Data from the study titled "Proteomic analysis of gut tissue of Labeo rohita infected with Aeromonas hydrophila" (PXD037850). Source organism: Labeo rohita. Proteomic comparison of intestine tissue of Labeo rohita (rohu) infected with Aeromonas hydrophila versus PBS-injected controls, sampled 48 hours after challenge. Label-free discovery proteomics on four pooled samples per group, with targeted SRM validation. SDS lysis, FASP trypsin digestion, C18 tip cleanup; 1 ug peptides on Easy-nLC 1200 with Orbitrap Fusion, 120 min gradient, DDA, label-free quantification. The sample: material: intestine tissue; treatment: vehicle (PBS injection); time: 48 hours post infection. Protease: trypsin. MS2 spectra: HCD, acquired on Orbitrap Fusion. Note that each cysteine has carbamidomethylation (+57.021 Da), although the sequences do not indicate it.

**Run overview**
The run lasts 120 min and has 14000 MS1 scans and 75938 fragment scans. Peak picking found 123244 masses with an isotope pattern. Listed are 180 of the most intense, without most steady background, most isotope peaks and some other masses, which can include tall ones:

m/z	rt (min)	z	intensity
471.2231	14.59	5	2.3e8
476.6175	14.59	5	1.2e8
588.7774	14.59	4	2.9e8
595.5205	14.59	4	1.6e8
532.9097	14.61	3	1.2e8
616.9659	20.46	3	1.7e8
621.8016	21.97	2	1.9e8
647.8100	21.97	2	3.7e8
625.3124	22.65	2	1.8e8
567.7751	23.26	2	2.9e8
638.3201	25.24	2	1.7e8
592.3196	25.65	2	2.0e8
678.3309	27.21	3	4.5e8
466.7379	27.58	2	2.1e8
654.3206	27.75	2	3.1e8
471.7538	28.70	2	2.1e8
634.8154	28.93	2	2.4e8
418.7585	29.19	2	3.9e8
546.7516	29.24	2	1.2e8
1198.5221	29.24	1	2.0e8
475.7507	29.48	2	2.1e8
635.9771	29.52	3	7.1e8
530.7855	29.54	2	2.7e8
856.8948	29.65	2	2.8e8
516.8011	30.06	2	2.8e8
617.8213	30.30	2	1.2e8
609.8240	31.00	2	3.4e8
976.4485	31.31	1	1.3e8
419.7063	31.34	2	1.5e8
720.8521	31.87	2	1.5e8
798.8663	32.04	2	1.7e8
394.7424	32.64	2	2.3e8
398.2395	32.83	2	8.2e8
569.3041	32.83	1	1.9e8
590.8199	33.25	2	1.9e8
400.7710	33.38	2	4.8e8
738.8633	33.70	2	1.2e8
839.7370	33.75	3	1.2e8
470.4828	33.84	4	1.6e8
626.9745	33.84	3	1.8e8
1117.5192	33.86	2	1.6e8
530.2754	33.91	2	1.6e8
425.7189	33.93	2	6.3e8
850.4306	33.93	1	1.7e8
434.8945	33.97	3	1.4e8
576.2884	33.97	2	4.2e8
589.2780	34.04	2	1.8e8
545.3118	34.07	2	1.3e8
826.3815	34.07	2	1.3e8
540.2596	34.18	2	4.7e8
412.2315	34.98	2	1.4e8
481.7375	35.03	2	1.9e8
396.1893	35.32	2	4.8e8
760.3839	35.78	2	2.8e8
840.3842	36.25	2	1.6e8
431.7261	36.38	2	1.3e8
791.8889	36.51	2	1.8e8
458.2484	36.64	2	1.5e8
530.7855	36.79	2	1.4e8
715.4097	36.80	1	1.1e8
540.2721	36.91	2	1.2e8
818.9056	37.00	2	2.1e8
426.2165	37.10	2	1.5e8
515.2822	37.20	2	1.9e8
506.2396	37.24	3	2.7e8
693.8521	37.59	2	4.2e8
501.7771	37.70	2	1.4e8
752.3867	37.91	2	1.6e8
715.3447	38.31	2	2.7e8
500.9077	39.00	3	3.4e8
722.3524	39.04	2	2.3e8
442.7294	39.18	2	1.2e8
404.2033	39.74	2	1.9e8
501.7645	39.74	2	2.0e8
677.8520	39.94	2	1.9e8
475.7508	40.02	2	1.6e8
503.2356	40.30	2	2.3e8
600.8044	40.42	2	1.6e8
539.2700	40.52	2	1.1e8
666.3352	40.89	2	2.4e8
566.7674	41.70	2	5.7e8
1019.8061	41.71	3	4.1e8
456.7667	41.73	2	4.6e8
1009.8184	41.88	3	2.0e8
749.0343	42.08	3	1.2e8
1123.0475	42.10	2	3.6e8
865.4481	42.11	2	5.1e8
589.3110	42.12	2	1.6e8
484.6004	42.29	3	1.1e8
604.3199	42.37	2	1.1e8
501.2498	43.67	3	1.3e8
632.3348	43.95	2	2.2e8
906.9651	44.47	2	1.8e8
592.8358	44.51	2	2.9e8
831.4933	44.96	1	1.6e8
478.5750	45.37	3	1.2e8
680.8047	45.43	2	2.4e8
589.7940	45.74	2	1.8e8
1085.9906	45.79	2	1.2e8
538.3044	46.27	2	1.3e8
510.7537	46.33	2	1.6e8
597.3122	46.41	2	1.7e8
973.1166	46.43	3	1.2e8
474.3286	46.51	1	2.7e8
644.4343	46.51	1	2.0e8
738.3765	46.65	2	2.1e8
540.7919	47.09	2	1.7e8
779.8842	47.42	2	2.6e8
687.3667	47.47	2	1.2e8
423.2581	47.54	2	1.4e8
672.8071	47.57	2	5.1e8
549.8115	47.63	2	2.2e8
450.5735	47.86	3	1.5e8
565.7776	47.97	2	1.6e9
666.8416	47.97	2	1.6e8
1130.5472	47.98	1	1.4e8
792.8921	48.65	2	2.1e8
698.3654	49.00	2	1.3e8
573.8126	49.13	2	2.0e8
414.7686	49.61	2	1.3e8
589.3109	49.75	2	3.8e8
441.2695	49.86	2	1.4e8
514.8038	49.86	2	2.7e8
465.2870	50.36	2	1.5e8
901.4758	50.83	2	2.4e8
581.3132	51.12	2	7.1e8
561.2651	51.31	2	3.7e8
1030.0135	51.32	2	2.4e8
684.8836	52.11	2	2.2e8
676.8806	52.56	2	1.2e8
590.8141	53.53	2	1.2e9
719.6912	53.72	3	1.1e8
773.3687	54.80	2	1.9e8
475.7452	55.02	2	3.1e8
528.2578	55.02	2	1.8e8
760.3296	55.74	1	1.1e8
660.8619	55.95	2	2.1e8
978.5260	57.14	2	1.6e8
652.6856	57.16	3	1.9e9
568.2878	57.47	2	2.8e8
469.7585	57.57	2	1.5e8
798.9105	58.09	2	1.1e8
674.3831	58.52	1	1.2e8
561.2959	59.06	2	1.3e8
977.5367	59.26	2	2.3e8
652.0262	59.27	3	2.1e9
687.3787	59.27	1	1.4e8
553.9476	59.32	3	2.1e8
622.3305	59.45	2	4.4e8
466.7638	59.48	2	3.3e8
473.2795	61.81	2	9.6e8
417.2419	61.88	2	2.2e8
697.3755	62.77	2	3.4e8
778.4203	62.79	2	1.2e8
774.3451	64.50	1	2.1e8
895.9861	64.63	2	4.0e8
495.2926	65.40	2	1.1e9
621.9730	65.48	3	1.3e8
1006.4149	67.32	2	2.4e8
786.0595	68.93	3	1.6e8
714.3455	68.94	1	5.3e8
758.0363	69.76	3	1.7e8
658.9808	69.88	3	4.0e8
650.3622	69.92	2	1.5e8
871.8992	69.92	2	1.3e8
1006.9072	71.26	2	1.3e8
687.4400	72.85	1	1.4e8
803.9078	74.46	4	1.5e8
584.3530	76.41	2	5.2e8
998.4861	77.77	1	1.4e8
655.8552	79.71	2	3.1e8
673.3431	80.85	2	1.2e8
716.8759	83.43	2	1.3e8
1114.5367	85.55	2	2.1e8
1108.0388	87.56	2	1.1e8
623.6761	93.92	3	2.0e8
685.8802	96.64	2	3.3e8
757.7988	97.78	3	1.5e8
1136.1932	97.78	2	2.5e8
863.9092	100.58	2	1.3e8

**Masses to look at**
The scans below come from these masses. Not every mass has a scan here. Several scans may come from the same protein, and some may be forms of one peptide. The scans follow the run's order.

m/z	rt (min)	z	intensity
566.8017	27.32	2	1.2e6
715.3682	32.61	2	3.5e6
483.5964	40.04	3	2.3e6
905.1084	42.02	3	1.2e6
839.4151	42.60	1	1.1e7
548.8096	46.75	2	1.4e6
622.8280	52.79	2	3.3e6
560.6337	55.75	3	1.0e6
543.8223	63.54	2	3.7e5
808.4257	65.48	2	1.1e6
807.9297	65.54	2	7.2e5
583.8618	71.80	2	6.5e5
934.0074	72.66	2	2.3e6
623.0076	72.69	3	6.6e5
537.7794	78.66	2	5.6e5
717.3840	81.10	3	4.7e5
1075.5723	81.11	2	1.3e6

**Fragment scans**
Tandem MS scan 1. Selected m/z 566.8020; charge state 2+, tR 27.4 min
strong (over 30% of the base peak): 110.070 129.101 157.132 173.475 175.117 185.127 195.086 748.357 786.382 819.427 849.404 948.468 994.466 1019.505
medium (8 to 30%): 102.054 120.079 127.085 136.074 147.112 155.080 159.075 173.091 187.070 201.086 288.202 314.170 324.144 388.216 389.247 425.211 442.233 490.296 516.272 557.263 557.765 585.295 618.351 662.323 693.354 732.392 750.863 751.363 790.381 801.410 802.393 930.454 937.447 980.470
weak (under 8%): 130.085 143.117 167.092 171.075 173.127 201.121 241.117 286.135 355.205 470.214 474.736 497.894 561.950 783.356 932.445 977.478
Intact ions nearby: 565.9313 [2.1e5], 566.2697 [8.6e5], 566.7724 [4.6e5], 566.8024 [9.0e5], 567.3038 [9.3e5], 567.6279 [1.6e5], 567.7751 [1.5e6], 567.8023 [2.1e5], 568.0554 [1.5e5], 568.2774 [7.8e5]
Best match: IAESNQTTLR (prob. 99%)
Explained peaks: 948.468 is y8, 819.427 is y7, 1019.505 is y9, 185.127 is b2, 157.132 is a2, 175.117 is y1, 490.296 is y4, 732.392 is y6, 618.351 is y5, 930.454 is y8-H2O, 389.247 is y3, 201.086 is internal AE, 173.091 is internal AE-CO, 314.170 is b3, 801.410 is y7-H2O, 802.393 is y7-NH3, 288.202 is y2, 102.054 is Imm-E, 474.736 is y8++
Likely co-fragmented peptide: DAVTYTEHAK/2 at m/z 567.78, with 147.112 is y1, 187.070 is b2, 286.135 is b3, 355.205 is y3, 585.295 is y5, 748.357 is y6, 849.404 is y7

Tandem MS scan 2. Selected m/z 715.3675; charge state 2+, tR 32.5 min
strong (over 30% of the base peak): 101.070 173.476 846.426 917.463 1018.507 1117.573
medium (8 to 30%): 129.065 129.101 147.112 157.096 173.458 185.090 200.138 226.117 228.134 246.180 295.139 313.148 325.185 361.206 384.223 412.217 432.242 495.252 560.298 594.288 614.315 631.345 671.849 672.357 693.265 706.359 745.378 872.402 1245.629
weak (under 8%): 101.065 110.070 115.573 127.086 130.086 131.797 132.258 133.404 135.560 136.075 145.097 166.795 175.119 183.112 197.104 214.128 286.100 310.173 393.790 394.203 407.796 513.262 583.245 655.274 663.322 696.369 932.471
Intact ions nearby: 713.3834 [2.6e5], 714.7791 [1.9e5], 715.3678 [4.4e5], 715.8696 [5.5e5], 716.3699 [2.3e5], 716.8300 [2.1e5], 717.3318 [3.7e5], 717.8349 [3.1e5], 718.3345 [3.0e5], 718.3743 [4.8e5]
Best match: SPQVTATNAQADVK (prob. 99%)
Explained peaks: 1018.507 is y10, 101.070 is Imm-Q, 1117.573 is y11, 917.463 is y9, 846.426 is y8, 313.148 is b3, 157.096 is a2, 412.217 is b4, 129.101 is y1-H2O, 226.117 is internal PQ, 745.378 is y7, 147.112 is y1, 185.090 is b2, 246.180 is y2, 432.242 is y4, 1245.629 is y12, 384.223 is a4, 614.315 is y6-NH3, 325.185 is internal PQV, 495.252 is b5-H2O, 671.849 is y13++, 295.139 is b3-H2O, 228.134 is internal QV, 706.359 is precursor-H2O++, 560.298 is y5, 361.206 is y3, 631.345 is y6, 200.138 is internal QV-CO, 394.203 is b4-H2O, 513.262 is b5, 130.086 is y1-NH3

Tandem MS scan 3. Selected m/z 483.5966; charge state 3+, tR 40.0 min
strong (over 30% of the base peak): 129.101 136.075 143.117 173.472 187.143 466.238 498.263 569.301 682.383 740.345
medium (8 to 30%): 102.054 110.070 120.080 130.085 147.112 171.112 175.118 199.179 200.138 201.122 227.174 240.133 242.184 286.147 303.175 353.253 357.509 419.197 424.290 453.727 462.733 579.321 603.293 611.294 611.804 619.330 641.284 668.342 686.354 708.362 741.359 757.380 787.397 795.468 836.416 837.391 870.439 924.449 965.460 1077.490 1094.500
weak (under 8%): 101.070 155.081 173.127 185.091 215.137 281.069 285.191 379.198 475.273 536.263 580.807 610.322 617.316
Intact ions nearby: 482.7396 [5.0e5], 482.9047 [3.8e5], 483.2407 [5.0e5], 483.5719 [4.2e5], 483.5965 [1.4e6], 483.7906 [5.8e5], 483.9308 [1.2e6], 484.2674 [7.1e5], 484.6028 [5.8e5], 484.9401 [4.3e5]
Best match: ILKEEQELYQR (prob. 99%)
Explained peaks: 466.238 is y3, 136.075 is Imm-Y, 175.118 is y1, 579.321 is y4, 1094.500 is y8, 199.179 is a2, 708.362 is y5, 611.804 is y9++, 303.175 is y2, 102.054 is Imm-E, 603.293 is y9-NH3++, 668.342 is y10++, 965.460 is y7, 286.147 is y2-NH3, 227.174 is b2, 836.416 is y6, 101.070 is Imm-Q

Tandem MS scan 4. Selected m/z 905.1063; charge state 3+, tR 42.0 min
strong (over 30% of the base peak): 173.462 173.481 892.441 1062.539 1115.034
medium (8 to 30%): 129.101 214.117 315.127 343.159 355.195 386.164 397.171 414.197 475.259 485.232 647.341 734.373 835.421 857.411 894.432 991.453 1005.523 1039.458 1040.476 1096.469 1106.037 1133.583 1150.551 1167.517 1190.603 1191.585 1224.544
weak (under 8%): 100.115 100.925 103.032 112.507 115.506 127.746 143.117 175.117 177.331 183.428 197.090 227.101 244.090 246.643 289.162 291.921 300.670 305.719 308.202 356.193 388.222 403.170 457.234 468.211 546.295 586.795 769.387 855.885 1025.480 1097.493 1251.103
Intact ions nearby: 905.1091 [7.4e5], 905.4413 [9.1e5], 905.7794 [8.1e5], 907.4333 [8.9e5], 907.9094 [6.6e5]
Best match: VNEAAPEKPQDDTGAGAGLGTSTASVNR (prob. 99%)
Explained peaks: 892.441 is y9, 1062.539 is y11, 1115.034 is y23++, 734.373 is y7, 835.421 is y8, 1190.603 is y13, 355.195 is internal PEK, 214.117 is b2, 315.127 is internal NEA, 386.164 is internal NEAA, 343.159 is b3, 1005.523 is y10, 414.197 is b4, 485.232 is b5, 1150.551 is y24++, 647.341 is y6, 1106.037 is y23-H2O++, 475.259 is y4, 1133.583 is y12, 397.171 is b4-NH3, 244.090 is internal NE, 227.101 is internal PE, 546.295 is y5, 586.795 is y13-H2O++, 175.117 is y1, 457.234 is a5, 197.090 is b2-NH3, 289.162 is y2

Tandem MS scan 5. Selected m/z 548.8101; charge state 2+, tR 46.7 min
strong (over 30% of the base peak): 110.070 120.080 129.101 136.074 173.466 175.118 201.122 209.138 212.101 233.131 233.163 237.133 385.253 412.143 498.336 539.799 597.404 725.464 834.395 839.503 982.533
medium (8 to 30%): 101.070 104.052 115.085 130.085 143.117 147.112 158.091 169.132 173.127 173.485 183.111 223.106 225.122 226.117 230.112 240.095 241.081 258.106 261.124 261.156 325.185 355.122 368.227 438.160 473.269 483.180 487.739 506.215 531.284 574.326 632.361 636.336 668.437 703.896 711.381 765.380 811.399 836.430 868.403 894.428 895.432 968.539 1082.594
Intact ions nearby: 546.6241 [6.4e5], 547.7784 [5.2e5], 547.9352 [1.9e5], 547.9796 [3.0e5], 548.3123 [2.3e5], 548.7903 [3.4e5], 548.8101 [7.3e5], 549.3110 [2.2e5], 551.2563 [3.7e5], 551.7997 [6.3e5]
Best match: QENGAVIPLR (prob. 99%)
Explained peaks: 539.799 is precursor-H2O++, 385.253 is y3, 839.503 is y8, 597.404 is y5, 175.118 is y1, 498.336 is y4, 412.143 is b4-NH3, 725.464 is y7, 483.180 is b5-NH3, 230.112 is a2, 258.106 is b2, 355.122 is b3-NH3, 240.095 is b2-H2O, 968.539 is y9, 101.070 is a1, 368.227 is y3-NH3, 668.437 is y6, 241.081 is b2-NH3, 158.091 is y1-NH3

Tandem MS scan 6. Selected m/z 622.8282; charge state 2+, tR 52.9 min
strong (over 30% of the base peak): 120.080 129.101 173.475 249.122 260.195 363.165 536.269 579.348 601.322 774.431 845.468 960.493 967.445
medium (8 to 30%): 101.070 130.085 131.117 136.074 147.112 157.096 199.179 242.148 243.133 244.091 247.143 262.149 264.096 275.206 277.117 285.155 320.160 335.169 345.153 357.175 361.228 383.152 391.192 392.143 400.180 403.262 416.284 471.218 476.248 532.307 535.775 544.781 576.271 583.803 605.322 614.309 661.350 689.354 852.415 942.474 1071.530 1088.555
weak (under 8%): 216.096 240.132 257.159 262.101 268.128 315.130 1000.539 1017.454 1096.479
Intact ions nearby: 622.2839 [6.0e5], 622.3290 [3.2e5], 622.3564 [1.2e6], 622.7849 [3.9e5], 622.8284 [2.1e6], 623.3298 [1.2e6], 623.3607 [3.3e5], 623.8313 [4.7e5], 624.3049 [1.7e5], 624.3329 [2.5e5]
Best match: unknown
Several fragments fit a peptide of similar m/z: FEDYLNAESR/2 at m/z 622.28, with 262.149 is y2, 277.117 is b2, 391.192 is y3, 392.143 is b3, 576.271 is y5, 689.354 is y6, 852.415 is y7, 967.445 is y8

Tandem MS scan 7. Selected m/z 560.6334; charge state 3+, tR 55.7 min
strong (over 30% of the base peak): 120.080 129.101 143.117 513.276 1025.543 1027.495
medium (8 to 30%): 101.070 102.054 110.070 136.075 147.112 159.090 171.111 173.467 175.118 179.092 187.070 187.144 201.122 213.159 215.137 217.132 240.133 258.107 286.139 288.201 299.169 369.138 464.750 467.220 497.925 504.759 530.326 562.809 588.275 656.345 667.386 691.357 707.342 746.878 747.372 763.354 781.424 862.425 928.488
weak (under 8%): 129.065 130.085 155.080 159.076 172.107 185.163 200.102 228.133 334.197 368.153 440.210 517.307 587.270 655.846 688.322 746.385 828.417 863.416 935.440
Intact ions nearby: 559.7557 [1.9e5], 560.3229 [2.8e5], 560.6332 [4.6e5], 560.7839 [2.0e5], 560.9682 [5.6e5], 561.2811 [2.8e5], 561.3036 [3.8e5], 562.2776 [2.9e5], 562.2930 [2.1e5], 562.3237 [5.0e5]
Best match: AVQAGEVPFNHEILR (prob. 99%)
Explained peaks: 513.276 is y8++, 1025.543 is y8, 143.117 is a2, 120.080 is Imm-F, 187.070 is internal GE, 175.118 is y1, 258.107 is internal AGE, 171.111 is b2, 299.169 is b3, 562.809 is y9++, 691.357 is y12++, 101.070 is Imm-Q, 781.424 is y6, 928.488 is y7, 110.070 is Imm-H, 102.054 is Imm-E, 746.878 is y13-NH3++, 464.750 is y7++, 656.345 is y11++ M+1, 530.326 is y4, 504.759 is y8-NH3++, 288.201 is y2, 286.139 is internal GEV, 667.386 is y5, 200.102 is internal QA, 688.322 is b13-NH3++, 228.133 is internal VQ, 655.846 is y11++, 129.065 is internal AG, 334.197 is y5++, 746.385 is y13-H2O++, 172.107 is internal QA-CO, 159.076 is internal GE-CO

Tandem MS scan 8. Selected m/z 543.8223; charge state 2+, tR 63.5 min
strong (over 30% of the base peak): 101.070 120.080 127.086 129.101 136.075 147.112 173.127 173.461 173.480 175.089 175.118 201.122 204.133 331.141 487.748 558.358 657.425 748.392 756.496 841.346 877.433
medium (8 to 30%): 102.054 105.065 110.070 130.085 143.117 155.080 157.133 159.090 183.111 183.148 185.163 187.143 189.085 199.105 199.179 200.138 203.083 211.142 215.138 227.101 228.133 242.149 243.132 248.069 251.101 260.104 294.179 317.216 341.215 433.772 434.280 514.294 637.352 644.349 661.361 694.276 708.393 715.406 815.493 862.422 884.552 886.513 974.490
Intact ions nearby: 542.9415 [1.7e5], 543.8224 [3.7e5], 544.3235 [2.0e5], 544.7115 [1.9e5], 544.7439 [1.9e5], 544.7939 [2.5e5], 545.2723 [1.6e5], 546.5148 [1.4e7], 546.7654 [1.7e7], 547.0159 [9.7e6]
Best match: AMQVVGALIGK (prob. 99%)
Explained peaks: 657.425 is y7, 129.101 is y1-H2O, 558.358 is y6, 756.496 is y8, 147.112 is y1, 331.141 is b3, 175.089 is a2, 204.133 is y2, 101.070 is Imm-Q, 203.083 is b2, 130.085 is y1-NH3, 317.216 is y3, 242.149 is internal GAL, 228.133 is internal VGA, 884.552 is y9, 341.215 is internal VGAL

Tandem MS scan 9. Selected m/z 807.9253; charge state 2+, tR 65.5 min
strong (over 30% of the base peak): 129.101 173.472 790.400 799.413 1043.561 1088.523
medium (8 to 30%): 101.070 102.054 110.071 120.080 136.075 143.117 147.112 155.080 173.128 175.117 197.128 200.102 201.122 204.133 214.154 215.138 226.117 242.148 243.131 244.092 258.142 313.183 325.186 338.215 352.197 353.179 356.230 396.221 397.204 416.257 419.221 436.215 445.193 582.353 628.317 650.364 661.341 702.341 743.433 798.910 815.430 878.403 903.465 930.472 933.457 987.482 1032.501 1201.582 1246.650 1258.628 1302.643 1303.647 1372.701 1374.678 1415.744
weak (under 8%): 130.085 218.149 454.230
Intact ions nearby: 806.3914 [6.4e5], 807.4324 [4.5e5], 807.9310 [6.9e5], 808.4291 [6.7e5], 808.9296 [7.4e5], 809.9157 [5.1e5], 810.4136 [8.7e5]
Best match: QALTITGDLGNDIQR (prob. 99%)
Explained peaks: 1088.523 is y10, 799.413 is precursor-NH3++, 987.482 is y9, 1303.647 is y12 M+1, 1302.643 is y12, 200.102 is b2, 815.430 is y7, 313.183 is b3, 798.910 is precursor-H2O++, 175.117 is y1, 397.204 is b4-NH3, 1415.744 is y13, 702.341 is y6, 101.070 is a1, 930.472 is y8, 396.221 is b4-H2O, 416.257 is y3

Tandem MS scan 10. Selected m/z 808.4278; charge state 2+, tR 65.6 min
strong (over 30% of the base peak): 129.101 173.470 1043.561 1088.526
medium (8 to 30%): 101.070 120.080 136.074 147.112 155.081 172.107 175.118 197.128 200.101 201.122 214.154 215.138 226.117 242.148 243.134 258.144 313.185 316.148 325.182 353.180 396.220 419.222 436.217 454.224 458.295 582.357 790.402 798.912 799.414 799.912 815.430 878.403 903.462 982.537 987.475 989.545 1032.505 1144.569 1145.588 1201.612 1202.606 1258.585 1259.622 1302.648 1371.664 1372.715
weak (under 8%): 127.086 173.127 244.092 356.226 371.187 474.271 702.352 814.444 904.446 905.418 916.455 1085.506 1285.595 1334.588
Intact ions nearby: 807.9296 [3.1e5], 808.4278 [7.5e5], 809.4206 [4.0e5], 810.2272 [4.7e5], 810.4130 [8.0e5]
Best match: QALTITGDLGNDIQR picked at isotope +1 (prob. 99%)
Explained peaks: 1088.526 is y10, 799.912 is precursor-NH3++ M+1, 987.475 is y9, 799.414 is precursor-NH3++, 1202.606 is y11 M+1, 1302.648 is y12, 798.912 is precursor-H2O++, 313.185 is b3, 175.118 is y1, 396.220 is b4-H2O, 101.070 is a1, 1201.612 is y11, 815.430 is y7, 172.107 is a2, 200.101 is b2, 702.352 is y6

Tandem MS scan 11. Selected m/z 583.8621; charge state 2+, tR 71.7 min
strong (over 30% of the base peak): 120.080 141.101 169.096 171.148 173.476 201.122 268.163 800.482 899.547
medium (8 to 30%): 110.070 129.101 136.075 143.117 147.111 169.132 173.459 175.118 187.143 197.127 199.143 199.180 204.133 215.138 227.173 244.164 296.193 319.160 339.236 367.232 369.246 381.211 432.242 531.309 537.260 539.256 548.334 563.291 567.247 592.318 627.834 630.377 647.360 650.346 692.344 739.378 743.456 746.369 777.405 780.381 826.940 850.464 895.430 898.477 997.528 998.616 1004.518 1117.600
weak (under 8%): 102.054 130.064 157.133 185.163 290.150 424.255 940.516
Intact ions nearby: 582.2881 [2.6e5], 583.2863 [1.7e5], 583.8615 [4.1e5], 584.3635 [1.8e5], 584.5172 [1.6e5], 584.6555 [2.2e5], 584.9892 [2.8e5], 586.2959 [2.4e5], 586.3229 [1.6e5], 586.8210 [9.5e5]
Best match: APVVGLVVLDGK (prob. 99%)
Explained peaks: 800.482 is y8, 899.547 is y9, 169.096 is b2, 268.163 is b3, 141.101 is a2, 129.101 is y1-H2O, 998.616 is y10, 204.133 is y2, 548.334 is y11++, 147.111 is y1, 630.377 is y6, 296.193 is internal PVV, 531.309 is y5, 432.242 is y4, 369.246 is internal VVGL, 319.160 is y3, 339.236 is a4, 743.456 is y7, 367.232 is b4, 424.255 is b5
Likely co-fragmented peptide: NGFSIIGGEFK/2 at m/z 584.80, with 537.260 is y5, 650.346 is y6, 850.464 is y8, 997.528 is y9

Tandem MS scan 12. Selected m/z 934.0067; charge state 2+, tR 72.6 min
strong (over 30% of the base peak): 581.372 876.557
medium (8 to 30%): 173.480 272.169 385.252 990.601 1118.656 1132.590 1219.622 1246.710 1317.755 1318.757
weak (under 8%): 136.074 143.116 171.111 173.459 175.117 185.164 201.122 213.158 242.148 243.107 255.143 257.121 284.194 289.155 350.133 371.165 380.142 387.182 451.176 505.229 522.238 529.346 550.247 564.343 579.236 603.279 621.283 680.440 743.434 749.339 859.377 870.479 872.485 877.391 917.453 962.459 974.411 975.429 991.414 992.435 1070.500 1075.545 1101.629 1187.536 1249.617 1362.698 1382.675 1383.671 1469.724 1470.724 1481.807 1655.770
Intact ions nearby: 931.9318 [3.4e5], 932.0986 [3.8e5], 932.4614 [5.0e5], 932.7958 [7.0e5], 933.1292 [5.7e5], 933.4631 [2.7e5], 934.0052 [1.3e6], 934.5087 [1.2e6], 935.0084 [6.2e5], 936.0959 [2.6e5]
Best match: AVTDYAQQNPVVPVLPR (prob. 99%)
Explained peaks: 581.372 is y5, 876.557 is y8, 990.601 is y9, 272.169 is y2, 1118.656 is y10, 1246.710 is y11, 1318.757 is y12 M+1, 1317.755 is y12, 385.252 is y3, 621.283 is b6, 185.164 is internal VL-CO, 680.440 is y6, 550.247 is b5, 1383.671 is b13, 213.158 is internal VL, 974.411 is b9-NH3, 451.176 is internal TDYA, 175.117 is y1, 136.074 is Imm-Y, 171.111 is b2, 143.116 is a2, 877.391 is b8, 1101.629 is y10-NH3, 387.182 is b4, 749.339 is b7, 350.133 is internal DYA, 564.343 is y5-NH3, 255.143 is y2-NH3, 201.122 is internal VT, 371.165 is internal QQN, 243.107 is internal QN, 380.142 is internal TDY, 257.121 is internal QQ

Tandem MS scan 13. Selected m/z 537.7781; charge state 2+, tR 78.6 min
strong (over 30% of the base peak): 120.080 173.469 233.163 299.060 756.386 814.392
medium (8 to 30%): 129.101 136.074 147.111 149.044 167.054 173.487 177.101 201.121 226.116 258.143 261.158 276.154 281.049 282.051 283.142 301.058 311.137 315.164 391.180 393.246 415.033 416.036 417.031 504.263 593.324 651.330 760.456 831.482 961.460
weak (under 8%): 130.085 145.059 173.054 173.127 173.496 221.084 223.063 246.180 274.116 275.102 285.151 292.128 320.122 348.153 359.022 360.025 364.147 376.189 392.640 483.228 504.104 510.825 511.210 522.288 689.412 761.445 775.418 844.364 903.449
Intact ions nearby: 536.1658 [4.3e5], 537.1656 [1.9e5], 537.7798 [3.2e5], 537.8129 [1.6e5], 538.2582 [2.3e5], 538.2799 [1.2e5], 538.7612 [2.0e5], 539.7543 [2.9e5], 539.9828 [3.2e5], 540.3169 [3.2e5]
Best match: LFYFLDEK (prob. 99%)
Explained peaks: 120.080 is Imm-F, 233.163 is a2, 814.392 is y6, 136.074 is Imm-Y, 651.330 is y5, 961.460 is y7, 147.111 is y1, 504.263 is y4, 261.158 is b2, 391.180 is y3, 276.154 is y2, 129.101 is y1-H2O, 258.143 is y2-H2O, 130.085 is y1-NH3

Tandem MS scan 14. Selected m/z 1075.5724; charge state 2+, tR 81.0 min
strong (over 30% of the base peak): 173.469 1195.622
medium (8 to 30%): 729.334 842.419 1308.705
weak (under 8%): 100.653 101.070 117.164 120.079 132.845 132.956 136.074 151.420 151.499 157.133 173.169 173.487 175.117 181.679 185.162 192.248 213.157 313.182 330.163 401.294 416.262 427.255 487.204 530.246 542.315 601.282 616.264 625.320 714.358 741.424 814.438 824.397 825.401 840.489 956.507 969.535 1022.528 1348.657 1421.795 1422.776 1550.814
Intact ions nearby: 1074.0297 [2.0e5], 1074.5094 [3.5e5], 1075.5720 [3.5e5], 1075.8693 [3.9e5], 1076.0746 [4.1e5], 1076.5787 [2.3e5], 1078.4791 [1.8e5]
Best match: IAQSEAELIPEEVPVEAGLR (prob. 99%)
Explained peaks: 1195.622 is y11, 842.419 is b8, 729.334 is b7, 1308.705 is y12, 741.424 is y7, 1421.795 is y13, 825.401 is b8-NH3, 969.535 is y9, 1550.814 is y14, 416.262 is y4, 840.489 is y8, 824.397 is b8-H2O, 175.117 is y1, 427.255 is internal AELI, 313.182 is b3, 157.133 is a2, 101.070 is Imm-Q

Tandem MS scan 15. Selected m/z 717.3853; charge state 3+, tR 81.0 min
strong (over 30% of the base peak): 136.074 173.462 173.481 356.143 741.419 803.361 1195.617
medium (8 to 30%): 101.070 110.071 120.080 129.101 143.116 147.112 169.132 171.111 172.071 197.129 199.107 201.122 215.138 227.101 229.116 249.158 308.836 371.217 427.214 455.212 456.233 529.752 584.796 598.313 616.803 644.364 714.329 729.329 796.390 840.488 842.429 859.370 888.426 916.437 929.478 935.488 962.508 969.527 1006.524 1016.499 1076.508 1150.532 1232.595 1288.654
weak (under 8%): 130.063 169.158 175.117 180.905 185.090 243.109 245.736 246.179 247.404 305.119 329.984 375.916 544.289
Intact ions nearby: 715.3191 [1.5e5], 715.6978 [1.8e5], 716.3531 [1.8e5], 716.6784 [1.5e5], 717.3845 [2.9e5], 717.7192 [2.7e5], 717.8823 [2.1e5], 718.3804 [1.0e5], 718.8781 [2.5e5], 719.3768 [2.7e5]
Same neutral mass as scan 14, at another charge and at about the same time. Shared peaks include scan 14's b7, b8, y1, y7, y8, y9 and y11.
Best match: IAQSEAELIPEEVPVEAGLR (prob. 90%)
Explained peaks: 741.419 is y7, 1195.617 is y11, 356.143 is internal PEE, 842.429 is b8, 729.329 is b7, 598.313 is y11++, 969.527 is y9, 101.070 is Imm-Q, 371.217 is y7++, 455.212 is internal PEEV, 644.364 is y6, 840.488 is y8, 175.117 is y1

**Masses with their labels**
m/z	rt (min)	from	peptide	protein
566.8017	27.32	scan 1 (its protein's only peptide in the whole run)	IAESNQTTLR	Tubulin-specific chaperone D (A0ABQ8MUE7) (rests on one peptide)
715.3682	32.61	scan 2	SPQVTATNAQADVK	Unconventional myosin-VI (A0ABQ8L0X5)
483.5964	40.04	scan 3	ILKEEQELYQR	Unconventional myosin-VI (A0ABQ8L0X5)
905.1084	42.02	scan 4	VNEAAPEKPQDDTGAGAGLGTSTASVNR	E3 ubiquitin-protein ligase UBR4 (A0ABQ8LGG4)
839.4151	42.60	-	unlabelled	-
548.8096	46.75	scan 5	QENGAVIPLR	S-adenosylmethionine synthase (A0A498MSY9)
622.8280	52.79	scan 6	unlabelled	-
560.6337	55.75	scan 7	AVQAGEVPFNHEILR	a variant or close relative of COP9 signalosome complex subunit 6 (A0A498MS62)
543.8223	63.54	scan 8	AMQVVGALIGK	COP9 signalosome complex subunit 6 (A0A498MS62)
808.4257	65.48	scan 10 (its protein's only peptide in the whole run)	QALTITGDLGNDIQR picked at isotope +1	Phospholipid-transporting ATPase (A0A498MS47) (rests on one peptide)
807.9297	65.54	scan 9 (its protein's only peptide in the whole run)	QALTITGDLGNDIQR	Phospholipid-transporting ATPase (A0A498MS47) (rests on one peptide)
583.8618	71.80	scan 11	APVVGLVVLDGK	Lethal(2) giant larvae-like protein (A0A498MR02)
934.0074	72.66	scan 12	AVTDYAQQNPVVPVLPR	Unconventional myosin-VI (A0ABQ8L0X5)
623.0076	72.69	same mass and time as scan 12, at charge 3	AVTDYAQQNPVVPVLPR	Unconventional myosin-VI (A0ABQ8L0X5)
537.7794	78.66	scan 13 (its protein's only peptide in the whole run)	LFYFLDEK	Patched domain-containing 3-like protein (A0A498MW40) (rests on one peptide)
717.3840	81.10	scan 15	IAQSEAELIPEEVPVEAGLR	Unconventional myosin-VI (A0ABQ8L0X5)
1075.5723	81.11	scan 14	IAQSEAELIPEEVPVEAGLR	Unconventional myosin-VI (A0ABQ8L0X5)

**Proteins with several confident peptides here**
- Scans 2, 3, 12, 14 and 15: 4 peptides of Unconventional myosin-VI (H4Q32_025077, A0ABQ8L0X5). These scans cover residues 433-443, 948-967, 995-1008 and 1068-1084 of its 1211 residues.
- Scans 7 and 8: 2 peptides of COP9 signalosome complex subunit 6 (ROHU_006814, A0A498MS62) or of its close relatives.